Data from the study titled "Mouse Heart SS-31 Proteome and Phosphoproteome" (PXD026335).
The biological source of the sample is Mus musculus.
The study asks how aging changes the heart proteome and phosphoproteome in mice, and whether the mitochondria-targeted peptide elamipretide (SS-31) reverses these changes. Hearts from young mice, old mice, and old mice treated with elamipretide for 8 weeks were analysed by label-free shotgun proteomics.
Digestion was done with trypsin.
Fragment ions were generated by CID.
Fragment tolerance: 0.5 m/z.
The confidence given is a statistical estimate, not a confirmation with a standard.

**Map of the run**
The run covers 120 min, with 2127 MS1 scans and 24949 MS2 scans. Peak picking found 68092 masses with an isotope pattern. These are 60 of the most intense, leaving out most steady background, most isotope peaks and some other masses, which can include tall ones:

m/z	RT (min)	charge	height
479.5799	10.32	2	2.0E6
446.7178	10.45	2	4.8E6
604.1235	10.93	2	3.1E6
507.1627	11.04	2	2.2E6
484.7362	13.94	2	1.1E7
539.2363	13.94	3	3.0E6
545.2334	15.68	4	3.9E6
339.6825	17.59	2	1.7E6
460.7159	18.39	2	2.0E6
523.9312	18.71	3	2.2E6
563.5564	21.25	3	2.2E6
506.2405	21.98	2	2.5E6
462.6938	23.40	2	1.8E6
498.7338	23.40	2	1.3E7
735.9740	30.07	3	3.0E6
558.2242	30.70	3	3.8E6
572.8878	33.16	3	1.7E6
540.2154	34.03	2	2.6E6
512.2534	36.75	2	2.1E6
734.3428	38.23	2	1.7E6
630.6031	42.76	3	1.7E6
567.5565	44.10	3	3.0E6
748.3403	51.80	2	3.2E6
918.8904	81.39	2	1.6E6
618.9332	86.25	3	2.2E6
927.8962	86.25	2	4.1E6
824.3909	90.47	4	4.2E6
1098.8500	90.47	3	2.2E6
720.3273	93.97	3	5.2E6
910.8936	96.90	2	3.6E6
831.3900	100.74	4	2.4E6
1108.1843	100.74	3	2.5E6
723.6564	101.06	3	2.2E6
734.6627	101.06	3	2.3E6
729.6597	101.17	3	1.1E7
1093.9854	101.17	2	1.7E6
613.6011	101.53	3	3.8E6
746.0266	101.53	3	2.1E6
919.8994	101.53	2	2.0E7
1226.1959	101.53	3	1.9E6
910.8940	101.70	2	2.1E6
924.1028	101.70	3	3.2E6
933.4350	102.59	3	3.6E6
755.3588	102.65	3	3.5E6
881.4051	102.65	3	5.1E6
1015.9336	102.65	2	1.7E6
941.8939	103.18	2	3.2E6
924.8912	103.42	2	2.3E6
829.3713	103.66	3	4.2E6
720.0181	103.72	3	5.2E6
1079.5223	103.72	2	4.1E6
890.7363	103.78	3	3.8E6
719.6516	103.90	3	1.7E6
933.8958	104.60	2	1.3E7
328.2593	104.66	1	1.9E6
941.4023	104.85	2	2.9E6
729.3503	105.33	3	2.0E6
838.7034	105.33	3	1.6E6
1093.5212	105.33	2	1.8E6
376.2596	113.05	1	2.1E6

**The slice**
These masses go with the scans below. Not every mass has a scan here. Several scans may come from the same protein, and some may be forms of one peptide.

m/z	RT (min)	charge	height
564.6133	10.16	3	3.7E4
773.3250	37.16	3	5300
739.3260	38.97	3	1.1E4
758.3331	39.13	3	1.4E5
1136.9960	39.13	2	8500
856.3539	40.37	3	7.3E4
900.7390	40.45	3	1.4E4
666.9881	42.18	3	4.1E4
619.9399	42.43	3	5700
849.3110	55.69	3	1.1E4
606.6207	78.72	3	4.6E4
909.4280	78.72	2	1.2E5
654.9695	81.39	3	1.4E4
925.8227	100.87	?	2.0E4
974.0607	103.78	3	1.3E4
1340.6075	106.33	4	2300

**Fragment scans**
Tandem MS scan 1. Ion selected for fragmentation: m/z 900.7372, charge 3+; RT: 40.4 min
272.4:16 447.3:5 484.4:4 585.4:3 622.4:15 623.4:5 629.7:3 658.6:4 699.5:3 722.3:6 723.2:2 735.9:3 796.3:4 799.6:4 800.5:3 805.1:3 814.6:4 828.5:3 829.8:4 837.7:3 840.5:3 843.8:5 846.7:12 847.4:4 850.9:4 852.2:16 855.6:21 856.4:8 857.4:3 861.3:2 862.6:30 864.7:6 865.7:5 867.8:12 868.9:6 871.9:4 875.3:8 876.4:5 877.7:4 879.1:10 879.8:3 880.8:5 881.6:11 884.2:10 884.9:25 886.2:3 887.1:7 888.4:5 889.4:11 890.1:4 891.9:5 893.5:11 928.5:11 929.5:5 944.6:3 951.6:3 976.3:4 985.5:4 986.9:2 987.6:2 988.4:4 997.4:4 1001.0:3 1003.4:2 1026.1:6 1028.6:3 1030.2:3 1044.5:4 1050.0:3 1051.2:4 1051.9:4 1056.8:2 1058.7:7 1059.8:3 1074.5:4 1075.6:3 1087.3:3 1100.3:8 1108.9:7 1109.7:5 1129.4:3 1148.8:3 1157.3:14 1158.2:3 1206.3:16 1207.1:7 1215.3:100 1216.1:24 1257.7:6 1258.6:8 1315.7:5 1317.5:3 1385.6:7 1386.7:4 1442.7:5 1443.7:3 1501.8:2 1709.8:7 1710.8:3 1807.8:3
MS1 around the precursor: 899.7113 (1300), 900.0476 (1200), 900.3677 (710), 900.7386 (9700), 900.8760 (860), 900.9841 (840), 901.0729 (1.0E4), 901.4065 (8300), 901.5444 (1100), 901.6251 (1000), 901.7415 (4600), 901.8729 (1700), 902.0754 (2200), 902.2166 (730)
Ion assignments: 272.4 [y2 +PR], 484.4 [y4 +PD], 585.4 [y5 +T], 699.5 [y6 +N], 893.5 [y8 +PP], 447.3 [y8^2+], 1074.5 [y9 +T(ph)], 1258.6 [y11 +PS], 1315.7 [y12 +G], 887.1 [y17^2+], 951.6 [y18^2+ +E], 799.6 [b8], 928.5 [b9 +E], 985.5 [b10 +G], 1257.7 [b13 +GSQ], 1385.6 [b14 +Q], 1442.7 [b15 +G], 1807.8 [b18 +PST(ph)], 1157.3 [b23^2+], 1215.3 [b24^2+ +D], 1709.8 [b18-H3PO4], 855.6 [b18-H3PO4^2+], 1206.3 [b24-H2O^2+], 800.5 [b8 13C], 929.5 [b9 13C], 1075.6 [y9 13C], 1386.7 [b14 13C], 1710.8 [b18-H3PO4 13C]
ID: GRVDGSNLEGGSQQGPST(ph)PPNTPDPR, favoured; alternatively GRVDGSNLEGGSQQGPS(ph)TPPNTPDPR, outside chance
Too few site-determining ions to place the modification firmly.
Protein: Myozenin-2 (Myoz2, Q9JJW5)

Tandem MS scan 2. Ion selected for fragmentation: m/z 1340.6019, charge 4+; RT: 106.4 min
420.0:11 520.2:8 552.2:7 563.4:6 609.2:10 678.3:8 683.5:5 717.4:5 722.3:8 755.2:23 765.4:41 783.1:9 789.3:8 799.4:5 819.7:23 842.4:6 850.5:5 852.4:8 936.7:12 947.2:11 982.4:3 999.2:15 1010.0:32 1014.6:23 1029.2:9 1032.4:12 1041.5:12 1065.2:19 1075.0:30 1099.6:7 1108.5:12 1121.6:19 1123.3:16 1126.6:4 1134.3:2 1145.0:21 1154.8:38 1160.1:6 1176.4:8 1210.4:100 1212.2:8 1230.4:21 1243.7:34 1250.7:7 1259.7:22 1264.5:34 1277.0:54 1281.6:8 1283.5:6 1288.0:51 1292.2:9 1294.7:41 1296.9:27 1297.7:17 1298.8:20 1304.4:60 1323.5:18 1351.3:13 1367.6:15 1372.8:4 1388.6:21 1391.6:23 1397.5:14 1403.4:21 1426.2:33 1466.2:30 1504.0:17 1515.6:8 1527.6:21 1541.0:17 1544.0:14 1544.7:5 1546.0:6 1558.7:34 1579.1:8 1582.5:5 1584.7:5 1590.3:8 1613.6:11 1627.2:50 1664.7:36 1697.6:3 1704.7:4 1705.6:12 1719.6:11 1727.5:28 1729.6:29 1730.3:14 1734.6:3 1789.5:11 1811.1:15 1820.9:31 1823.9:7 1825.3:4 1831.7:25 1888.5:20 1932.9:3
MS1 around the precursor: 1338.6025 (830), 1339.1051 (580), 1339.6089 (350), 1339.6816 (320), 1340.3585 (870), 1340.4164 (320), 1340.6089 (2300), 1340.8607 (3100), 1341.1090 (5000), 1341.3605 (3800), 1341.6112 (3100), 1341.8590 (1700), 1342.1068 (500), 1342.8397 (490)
Ion assignments: nothing assigned
ID: not identified

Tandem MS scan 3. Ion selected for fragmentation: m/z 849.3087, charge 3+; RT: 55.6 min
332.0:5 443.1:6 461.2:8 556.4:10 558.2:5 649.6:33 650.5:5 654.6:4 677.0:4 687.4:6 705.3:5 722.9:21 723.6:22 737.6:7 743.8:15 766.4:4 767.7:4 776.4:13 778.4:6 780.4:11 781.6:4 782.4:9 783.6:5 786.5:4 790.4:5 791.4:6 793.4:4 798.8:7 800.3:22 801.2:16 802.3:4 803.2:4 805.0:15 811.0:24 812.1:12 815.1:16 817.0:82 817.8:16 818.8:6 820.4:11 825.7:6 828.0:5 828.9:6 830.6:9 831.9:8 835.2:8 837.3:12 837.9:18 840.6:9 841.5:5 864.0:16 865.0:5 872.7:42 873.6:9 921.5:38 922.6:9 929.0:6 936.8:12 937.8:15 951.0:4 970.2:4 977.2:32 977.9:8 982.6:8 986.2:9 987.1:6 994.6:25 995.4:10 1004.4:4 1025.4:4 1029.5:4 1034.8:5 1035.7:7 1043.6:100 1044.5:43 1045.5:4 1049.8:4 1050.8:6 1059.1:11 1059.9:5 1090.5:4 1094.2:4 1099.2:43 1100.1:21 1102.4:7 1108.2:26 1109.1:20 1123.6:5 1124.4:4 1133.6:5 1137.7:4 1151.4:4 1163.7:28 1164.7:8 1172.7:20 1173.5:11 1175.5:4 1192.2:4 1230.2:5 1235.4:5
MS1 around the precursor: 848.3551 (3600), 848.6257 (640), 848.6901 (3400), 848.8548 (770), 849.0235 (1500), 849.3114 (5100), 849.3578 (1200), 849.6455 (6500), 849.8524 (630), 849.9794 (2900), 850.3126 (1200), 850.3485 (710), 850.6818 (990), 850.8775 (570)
Ion assignments: 556.4 [y8^2+], 649.6 [y10^2+ +GE], 722.9 [y11^2+ +F], 780.4 [y12^2+ +D], 864.0 [y13^2+ +S(ph)], 921.5 [y14^2+ +D], 986.2 [y15^2+ +E], 1043.6 [y16^2+ +D], 1108.2 [y17^2+ +E], 1172.7 [y18^2+ +E], 332.0 [b3 +SDE], 461.2 [b4 +E], 705.3 [b6 +DE], 1102.4 [b9 +DS(ph)D], 815.1 [y13-H3PO4^2+], 872.7 [y14-H3PO4^2+], 994.6 [y16-H3PO4^2+], 1059.1 [y17-H3PO4^2+], 1123.6 [y18-H3PO4^2+], 1004.4 [b9-H3PO4], 837.9 [b14-H2O^2+], 820.4 [b7 or y19^3+], 817.0 [prec-H3PO4^3+]
ID: SDEEDEDS(ph)DFGEEQRDC(cam)YLK, secure
Protein: Glycerol-3-phosphate acyltransferase 1, mitochondrial (Gpam, Q61586)

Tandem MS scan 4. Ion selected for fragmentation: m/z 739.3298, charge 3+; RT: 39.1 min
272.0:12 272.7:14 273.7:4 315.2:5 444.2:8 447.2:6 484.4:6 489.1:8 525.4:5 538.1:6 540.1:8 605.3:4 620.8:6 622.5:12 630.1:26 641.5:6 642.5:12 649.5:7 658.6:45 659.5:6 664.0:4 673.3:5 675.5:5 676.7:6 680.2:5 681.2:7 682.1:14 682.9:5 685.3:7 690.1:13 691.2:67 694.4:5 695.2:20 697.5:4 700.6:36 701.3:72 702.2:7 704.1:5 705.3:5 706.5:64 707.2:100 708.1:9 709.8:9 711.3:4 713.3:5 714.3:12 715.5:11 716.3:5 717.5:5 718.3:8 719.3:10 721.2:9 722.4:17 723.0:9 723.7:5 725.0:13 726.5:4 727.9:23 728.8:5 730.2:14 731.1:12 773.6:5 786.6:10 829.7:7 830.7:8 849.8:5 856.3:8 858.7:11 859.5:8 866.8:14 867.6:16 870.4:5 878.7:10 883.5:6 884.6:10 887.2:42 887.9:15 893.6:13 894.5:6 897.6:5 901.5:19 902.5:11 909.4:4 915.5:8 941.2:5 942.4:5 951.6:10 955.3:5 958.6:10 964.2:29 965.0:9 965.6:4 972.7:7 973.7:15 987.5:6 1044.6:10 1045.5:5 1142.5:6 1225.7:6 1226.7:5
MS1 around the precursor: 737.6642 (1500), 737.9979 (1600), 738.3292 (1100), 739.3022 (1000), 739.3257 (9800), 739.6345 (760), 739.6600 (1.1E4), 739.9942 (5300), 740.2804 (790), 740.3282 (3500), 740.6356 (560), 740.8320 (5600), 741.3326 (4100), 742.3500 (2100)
Ion assignments: 893.6 [y8], 630.1 [y11^2+ +PST(ph)], 658.6 [y12^2+ +G], 722.4 [y13^2+ +Q], 786.6 [y14^2+ +Q], 858.7 [y16^2+ +GS], 887.2 [y17^2+ +G], 951.6 [y18^2+ +E], 315.2 [b3 +SNL], 444.2 [b4 +E], 773.6 [b8], 901.5 [b9 +Q], 958.6 [b10 +G], 1142.5 [b12 +PS], 915.5 [b18^2+], 883.5 [b9-H2O], 1225.7 [b13-H3PO4], 964.2 [b19-H2O^2+], 866.8 [b18-H3PO4^2+ or b17^2+], 706.5 [prec-H3PO4^3+], 894.5 [y8 13C], 902.5 [b9 13C], 1226.7 [b13-H3PO4 13C]
ID: SNLEGGSQQGPST(ph)PPNTPDPR, favoured; alternatively SNLEGGSQQGPSTPPNT(ph)PDPR, outside chance; alternatively SNLEGGSQQGPS(ph)TPPNTPDPR, outside chance
Too few site-determining ions to place the modification firmly.
Protein: Myozenin-2 (Myoz2, Q9JJW5)

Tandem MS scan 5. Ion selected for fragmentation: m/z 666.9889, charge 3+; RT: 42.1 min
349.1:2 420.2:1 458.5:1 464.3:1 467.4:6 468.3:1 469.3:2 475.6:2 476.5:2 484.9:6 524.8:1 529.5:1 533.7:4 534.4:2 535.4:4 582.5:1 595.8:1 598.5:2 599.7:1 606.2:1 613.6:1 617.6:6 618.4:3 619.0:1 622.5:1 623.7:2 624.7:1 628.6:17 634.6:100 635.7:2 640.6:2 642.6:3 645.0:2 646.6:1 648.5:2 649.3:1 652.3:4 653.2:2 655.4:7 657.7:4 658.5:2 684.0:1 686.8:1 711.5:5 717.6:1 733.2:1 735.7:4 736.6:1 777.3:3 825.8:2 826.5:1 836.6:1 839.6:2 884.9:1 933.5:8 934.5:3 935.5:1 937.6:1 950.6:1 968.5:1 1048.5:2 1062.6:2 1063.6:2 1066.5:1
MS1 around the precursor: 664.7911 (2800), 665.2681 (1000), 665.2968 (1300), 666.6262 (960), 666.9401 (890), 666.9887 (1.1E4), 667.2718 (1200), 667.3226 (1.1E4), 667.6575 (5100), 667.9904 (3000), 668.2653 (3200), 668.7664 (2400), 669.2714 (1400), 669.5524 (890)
Ion assignments: 535.4 [y5], 648.5 [y6 +I], 933.5 [y9 +PTS], 467.4 [y9^2+], 1062.6 [y10 +E], 652.3 [y12^2+ +LK], 711.5 [b7-H3PO4], 484.9 [b9-H3PO4^2+], 777.3 [b15-H3PO4^2+], 634.6 [prec-H3PO4^3+], 649.3 [y6 13C], 1063.6 [y10 13C]
ID: LSRGDS(ph)LKEPTSIADSSR, probable
Protein: Palmitoyltransferase ZDHHC5 (Zdhhc5, Q8VDZ4)

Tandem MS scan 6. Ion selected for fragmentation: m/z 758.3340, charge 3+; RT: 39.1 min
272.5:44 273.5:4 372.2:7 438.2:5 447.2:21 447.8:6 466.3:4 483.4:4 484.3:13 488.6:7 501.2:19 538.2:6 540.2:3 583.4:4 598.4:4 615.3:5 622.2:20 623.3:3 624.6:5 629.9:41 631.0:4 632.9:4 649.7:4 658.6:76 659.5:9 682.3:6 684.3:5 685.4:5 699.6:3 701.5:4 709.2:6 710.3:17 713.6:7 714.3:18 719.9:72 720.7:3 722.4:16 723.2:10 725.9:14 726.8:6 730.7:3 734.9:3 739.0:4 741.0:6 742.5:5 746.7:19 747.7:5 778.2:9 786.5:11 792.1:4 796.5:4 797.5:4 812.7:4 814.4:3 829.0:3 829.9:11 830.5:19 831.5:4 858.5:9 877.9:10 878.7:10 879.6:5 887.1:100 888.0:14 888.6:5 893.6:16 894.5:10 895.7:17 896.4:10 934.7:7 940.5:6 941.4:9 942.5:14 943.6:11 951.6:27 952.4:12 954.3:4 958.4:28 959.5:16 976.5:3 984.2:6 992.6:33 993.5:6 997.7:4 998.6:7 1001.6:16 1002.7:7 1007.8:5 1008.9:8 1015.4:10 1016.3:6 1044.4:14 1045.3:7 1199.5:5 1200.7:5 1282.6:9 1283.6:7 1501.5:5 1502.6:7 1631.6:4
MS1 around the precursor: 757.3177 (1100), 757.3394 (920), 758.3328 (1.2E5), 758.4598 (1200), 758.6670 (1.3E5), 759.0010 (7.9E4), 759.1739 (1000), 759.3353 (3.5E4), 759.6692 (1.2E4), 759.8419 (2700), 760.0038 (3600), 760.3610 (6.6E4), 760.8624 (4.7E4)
Ion assignments: 272.5 [y2 +PR], 484.3 [y4 +PD], 699.6 [y6 +NT], 796.5 [y7 +P], 893.6 [y8 +P], 629.9 [y11^2+ +PST(ph)], 658.6 [y12^2+ +G], 722.4 [y13^2+ +Q], 786.5 [y14^2+ +Q], 829.9 [y15^2+ +S], 858.5 [y16^2+ +G], 887.1 [y17^2+ +G], 951.6 [y18^2+ +E], 372.2 [b4], 501.2 [b5 +E], 615.3 [b7 +GG], 830.5 [b9 +SQ], 958.4 [b10 +Q], 1015.4 [b11 +G], 1199.5 [b13 +PS], 895.7 [b18^2+], 1001.6 [b20^2+ +PD], 466.3 [y4-H2O], 976.5 [y9-H3PO4], 942.5 [y18-H2O^2+], 483.4 [b5-H2O], 540.2 [b6-H2O], 598.4 [b7-NH3], 940.5 [b10-H2O], 941.4 [b10-NH3], 1282.6 [b14-H3PO4], 739.0 [b16-H3PO4^2+], 992.6 [b20-H2O^2+], 725.9 [prec-H3PO4^3+], 831.5 [b9 13C], 894.5 [y8 13C], 959.5 [b10 13C], 1283.6 [b14-H3PO4 13C]
ID: GSNLEGGSQQGPST(ph)PPNTPDPR, probable
Protein: Myozenin-2 (Myoz2, Q9JJW5)

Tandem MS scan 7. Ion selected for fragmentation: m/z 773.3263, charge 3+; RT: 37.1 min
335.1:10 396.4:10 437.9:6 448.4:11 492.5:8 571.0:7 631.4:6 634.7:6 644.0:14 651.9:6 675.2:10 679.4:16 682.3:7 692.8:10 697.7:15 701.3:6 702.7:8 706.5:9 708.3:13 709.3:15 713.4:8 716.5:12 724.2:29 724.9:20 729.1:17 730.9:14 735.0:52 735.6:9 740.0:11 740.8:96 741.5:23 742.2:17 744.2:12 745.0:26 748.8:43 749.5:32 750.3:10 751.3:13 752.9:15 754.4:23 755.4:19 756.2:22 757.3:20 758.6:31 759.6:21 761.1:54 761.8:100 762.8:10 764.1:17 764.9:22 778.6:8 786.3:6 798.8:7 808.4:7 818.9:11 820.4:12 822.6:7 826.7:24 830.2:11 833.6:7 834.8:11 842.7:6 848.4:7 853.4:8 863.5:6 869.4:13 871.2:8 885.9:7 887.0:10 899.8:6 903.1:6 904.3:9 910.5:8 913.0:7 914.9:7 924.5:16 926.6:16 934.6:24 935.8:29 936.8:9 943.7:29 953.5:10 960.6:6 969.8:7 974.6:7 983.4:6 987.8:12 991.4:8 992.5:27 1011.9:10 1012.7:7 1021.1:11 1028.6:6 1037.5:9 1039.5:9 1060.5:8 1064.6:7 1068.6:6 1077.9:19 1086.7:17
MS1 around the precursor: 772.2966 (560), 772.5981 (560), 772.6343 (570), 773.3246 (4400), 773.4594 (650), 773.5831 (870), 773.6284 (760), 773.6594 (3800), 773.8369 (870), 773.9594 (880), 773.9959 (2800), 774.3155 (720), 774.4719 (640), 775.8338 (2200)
Ion assignments: 335.1 [y3 +GMK], 448.4 [y4 +L], 820.4 [y7 +DQE], 697.7 [y12^2+], 761.8 [y13^2+ +Q], 818.9 [y14^2+ +N], 869.4 [y15^2+ +T], 913.0 [y16^2+ +S], 682.3 [b6], 924.5 [b8 +NQ], 1039.5 [b9 +D], 571.0 [b10^2+ +T], 692.8 [b12^2+ +DE], 749.5 [b13^2+ +N], 935.8 [b16^2+ +DQE], 992.5 [b17^2+ +L], 1021.1 [b18^2+ +G], 1086.7 [b19^2+ +M], 644.0 [b12-H3PO4^2+], 758.6 [b14-H3PO4^2+], 822.6 [b15-H3PO4^2+], 887.0 [b16-H3PO4^2+], 740.8 [prec-H3PO4^3+]
ID: RAS(ph)VSTNQDTDENDQELGMK, favoured; alternatively RASVS(ph)TNQDTDENDQELGMK, outside chance
Too few site-determining ions to place the modification firmly.
Protein: 182 kDa tankyrase-1-binding protein (Tnks1bp1, P58871)

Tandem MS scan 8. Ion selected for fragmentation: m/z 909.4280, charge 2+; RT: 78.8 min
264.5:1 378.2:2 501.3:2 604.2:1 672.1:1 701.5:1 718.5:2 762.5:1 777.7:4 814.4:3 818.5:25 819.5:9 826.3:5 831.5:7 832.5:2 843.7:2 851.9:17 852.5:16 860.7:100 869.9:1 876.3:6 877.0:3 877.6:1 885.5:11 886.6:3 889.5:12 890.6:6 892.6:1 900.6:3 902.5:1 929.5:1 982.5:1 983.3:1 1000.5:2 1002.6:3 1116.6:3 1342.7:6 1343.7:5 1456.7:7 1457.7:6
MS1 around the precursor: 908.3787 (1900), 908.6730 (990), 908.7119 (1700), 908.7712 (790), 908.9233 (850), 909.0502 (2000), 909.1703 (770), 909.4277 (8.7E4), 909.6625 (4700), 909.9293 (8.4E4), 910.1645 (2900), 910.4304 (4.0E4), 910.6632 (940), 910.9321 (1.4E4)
Ion assignments: 501.3 [y5], 818.5 [y8 +PGY], 889.5 [y9 +A], 1002.6 [y10 +I], 1116.6 [y11 +N], 1342.7 [y13 +PE], 1456.7 [y14 +N], 777.7 [y15^2+ +P], 826.3 [y16^2+ +P], 929.5 [b8], 1000.5 [b9 +A], 378.2 [b4-H3PO4], 604.2 [b6-H3PO4], 718.5 [b7-H3PO4], 831.5 [b8-H3PO4], 902.5 [b9-H3PO4], 982.5 [b9-H2O], 860.7 [prec-H3PO4^2+], 900.6 [prec-H2O^2+], 819.5 [y8 13C], 832.5 [b8-H3PO4 13C], 890.6 [y9 13C], 1343.7 [y13 13C], 1457.7 [y14 13C]
ID: S(ph)PPNPENIAPGYSGPLK, secure
Protein: Myozenin-2 (Myoz2, Q9JJW5)

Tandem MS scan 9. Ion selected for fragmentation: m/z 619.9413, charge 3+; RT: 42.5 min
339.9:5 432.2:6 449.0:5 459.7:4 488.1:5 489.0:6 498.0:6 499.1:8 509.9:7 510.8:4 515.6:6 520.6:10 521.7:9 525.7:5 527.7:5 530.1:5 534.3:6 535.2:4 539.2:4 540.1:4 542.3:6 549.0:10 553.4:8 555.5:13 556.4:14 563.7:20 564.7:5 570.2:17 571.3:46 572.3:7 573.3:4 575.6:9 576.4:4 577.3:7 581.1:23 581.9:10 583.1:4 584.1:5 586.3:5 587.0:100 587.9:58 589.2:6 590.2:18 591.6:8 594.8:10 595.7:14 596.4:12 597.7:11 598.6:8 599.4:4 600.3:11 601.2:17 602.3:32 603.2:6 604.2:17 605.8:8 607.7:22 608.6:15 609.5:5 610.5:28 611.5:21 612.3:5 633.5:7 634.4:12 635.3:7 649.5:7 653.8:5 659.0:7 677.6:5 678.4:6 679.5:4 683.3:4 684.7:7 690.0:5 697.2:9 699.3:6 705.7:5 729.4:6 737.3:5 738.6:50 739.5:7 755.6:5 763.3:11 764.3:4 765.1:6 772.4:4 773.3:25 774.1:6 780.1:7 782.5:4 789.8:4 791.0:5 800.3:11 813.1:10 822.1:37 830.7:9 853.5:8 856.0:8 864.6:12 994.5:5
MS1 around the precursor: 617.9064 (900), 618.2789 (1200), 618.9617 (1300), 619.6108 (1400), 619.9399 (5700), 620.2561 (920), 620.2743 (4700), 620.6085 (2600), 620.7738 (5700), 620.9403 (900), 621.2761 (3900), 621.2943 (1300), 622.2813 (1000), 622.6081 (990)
Ion assignments: 542.3 [y4], 822.1 [y13^2+], 994.5 [b8], 590.2 [b10^2+ +NA], 773.3 [b13^2+ or y13-H3PO4^2+]
ID: VDFLQLM(ox)MNAHNNS(ph)K, outside chance; alternatively VDFLQLMM(ox)NAHNNS(ph)K, outside chance
Too few site-determining ions to place the modification firmly.
Protein: Cytochrome P450 3A41 (Cyp3a41a, Q9JMA7), if the peptide is right

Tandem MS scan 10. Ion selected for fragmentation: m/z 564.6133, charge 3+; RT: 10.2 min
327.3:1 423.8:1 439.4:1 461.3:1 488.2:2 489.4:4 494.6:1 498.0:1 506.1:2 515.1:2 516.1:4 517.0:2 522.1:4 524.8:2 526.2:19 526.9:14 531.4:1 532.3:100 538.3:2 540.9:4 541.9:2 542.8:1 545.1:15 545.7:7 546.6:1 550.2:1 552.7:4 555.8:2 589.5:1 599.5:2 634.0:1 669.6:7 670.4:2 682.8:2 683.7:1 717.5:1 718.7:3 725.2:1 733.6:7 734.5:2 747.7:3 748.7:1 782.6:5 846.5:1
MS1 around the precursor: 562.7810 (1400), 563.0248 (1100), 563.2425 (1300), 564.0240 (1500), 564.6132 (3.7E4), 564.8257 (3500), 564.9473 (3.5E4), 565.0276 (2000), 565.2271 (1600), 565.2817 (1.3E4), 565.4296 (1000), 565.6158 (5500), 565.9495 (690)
Ion assignments: 599.5 [y10^2+], 782.6 [y13^2+ +KAS(ph)], 669.6 [y12-H3PO4^2+], 733.6 [y13-H3PO4^2+], 532.3 [prec-H3PO4^3+]
ID: KKAS(ph)LTHEQQQSAR, probable
Protein: MICOS complex subunit Mic25 (Chchd6, Q91VN4)

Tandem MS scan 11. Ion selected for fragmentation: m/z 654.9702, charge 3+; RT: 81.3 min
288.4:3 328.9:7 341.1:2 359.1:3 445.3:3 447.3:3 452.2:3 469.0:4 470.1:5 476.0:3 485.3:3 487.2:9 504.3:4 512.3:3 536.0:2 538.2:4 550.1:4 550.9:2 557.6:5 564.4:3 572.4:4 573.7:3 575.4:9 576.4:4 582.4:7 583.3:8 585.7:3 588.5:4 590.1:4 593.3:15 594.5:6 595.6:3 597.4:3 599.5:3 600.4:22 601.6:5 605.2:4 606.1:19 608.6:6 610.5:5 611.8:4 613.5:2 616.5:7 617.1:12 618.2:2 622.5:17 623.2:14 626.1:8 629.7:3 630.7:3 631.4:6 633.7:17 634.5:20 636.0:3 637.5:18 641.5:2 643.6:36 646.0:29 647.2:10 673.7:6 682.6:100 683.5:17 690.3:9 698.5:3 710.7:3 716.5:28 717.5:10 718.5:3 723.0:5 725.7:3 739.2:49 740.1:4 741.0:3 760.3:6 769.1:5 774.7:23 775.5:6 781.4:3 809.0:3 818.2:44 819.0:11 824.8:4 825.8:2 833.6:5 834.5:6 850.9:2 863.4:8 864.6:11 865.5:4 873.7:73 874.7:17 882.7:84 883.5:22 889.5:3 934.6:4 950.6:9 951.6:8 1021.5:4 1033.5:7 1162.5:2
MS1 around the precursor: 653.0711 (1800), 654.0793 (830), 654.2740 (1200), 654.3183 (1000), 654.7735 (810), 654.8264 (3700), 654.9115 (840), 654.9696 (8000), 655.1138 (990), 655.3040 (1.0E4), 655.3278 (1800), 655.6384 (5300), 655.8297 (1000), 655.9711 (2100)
Ion assignments: 485.3 [y5], 889.5 [y9], 739.2 [y14^2+], 774.7 [y15^2+ +A], 818.2 [y16^2+ +S], 882.7 [y17^2+ +E], 487.2 [b5], 864.6 [b8 +LPS(ph)], 690.3 [y14-H3PO4^2+], 873.7 [y17-H2O^2+], 600.4 [y6 or b6], 633.7 [b13-H3PO4^2+ or y13-H3PO4^2+], 682.6 [y13^2+ or b13^2+], 622.5 [prec-H3PO4^3+]
ID: AQESALPS(ph)PIAFADGGHSK, probable; alternatively AQESALPSPIAFADGGHS(ph)K, outside chance
Too few site-determining ions to place the modification firmly.
Protein: Coiled-coil domain-containing protein 141 (Ccdc141, E9Q8Q6)

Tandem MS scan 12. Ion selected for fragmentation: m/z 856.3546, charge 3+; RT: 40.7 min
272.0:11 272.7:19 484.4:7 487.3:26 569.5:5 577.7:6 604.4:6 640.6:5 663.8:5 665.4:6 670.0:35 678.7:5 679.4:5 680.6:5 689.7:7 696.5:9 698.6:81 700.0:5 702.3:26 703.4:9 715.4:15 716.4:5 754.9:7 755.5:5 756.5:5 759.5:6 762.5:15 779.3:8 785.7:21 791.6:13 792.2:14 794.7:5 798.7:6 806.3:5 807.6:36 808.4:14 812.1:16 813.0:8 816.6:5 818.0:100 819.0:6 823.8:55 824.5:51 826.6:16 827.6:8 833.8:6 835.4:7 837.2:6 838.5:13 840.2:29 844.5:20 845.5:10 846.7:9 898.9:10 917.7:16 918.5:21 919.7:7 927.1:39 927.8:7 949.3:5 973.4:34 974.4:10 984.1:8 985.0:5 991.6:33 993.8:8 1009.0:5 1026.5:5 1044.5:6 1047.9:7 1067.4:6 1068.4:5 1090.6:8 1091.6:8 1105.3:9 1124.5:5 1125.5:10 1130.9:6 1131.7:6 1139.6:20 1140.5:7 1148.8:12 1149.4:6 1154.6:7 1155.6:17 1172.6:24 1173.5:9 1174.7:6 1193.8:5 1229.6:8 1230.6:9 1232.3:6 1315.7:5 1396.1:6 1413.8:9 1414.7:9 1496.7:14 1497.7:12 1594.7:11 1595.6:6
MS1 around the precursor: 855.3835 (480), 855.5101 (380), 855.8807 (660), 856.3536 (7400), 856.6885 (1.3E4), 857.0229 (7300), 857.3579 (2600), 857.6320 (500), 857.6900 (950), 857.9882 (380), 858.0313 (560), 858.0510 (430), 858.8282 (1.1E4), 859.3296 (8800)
Ion assignments: 484.4 [y4], 665.4 [y5 +T(ph)], 779.3 [y6 +N], 973.4 [y8 +PP], 487.3 [y8^2+], 670.0 [y11^2+ +PST(ph)], 698.6 [y12^2+ +G], 762.5 [y13^2+ +Q], 826.6 [y14^2+ +Q], 927.1 [y17^2+ +GGS], 991.6 [y18^2+ +E], 1047.9 [y19^2+ +L], 1105.3 [y20^2+ +N], 715.4 [b7], 1044.5 [b11], 1172.6 [b12 +Q], 1229.6 [b13 +G], 1413.8 [b15 +PS], 1594.7 [b16 +T(ph)], 1026.5 [b11-H2O], 1496.7 [b16-H3PO4], 272.0 [b3 or y2], 1139.6 [b22-H2O^2+ or y21-H2O^2+], 1148.8 [y21^2+ or b22^2+], 823.8 [prec-H3PO4^3+], 716.4 [b7 13C], 974.4 [y8 13C], 1173.5 [b12 13C], 1414.7 [b15 13C], 1497.7 [b16-H3PO4 13C], 1595.6 [b16 13C]
ID: VDGSNLEGGSQQGPST(ph)PPNT(ph)PDPR, favoured; alternatively VDGSNLEGGSQQGPS(ph)TPPNT(ph)PDPR, outside chance
Too few site-determining ions to place the modification firmly.
Protein: Myozenin-2 (Myoz2, Q9JJW5)

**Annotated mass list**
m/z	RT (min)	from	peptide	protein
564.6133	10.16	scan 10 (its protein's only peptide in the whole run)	KKAS(ph)LTHEQQQSAR	Chchd6 (rests on one peptide)
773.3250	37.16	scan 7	RAS(ph)VSTNQDTDENDQELGMK (site uncertain)	Tnks1bp1
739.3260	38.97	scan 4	SNLEGGSQQGPST(ph)PPNTPDPR (site uncertain)	Myoz2
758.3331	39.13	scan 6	GSNLEGGSQQGPST(ph)PPNTPDPR	Myoz2
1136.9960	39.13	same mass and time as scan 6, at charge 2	GSNLEGGSQQGPST(ph)PPNTPDPR	Myoz2
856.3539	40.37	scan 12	VDGSNLEGGSQQGPST(ph)PPNT(ph)PDPR (site uncertain)	Myoz2
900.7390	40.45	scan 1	GRVDGSNLEGGSQQGPST(ph)PPNTPDPR (site uncertain)	Myoz2
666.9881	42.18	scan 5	LSRGDS(ph)LKEPTSIADSSR	Zdhhc5
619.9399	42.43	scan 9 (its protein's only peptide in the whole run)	VDFLQLM(ox)MNAHNNS(ph)K (only a guess)	Cyp3a41a, if the peptide is right (rests on one peptide)
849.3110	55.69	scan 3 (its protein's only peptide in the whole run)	SDEEDEDS(ph)DFGEEQRDC(cam)YLK	Gpam (rests on one peptide)
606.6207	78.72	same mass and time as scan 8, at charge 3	S(ph)PPNPENIAPGYSGPLK	Myoz2
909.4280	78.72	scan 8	S(ph)PPNPENIAPGYSGPLK	Myoz2
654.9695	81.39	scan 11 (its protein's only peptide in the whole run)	AQESALPS(ph)PIAFADGGHSK (site uncertain)	Ccdc141 (rests on one peptide)
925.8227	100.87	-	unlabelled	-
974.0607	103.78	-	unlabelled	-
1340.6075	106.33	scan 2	unlabelled	-

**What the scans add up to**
- Scans 1, 4, 6, 8 and 12: 5 peptides of Myozenin-2 (Myoz2, Q9JJW5). These scans cover residues 90-132 of its 264 residues.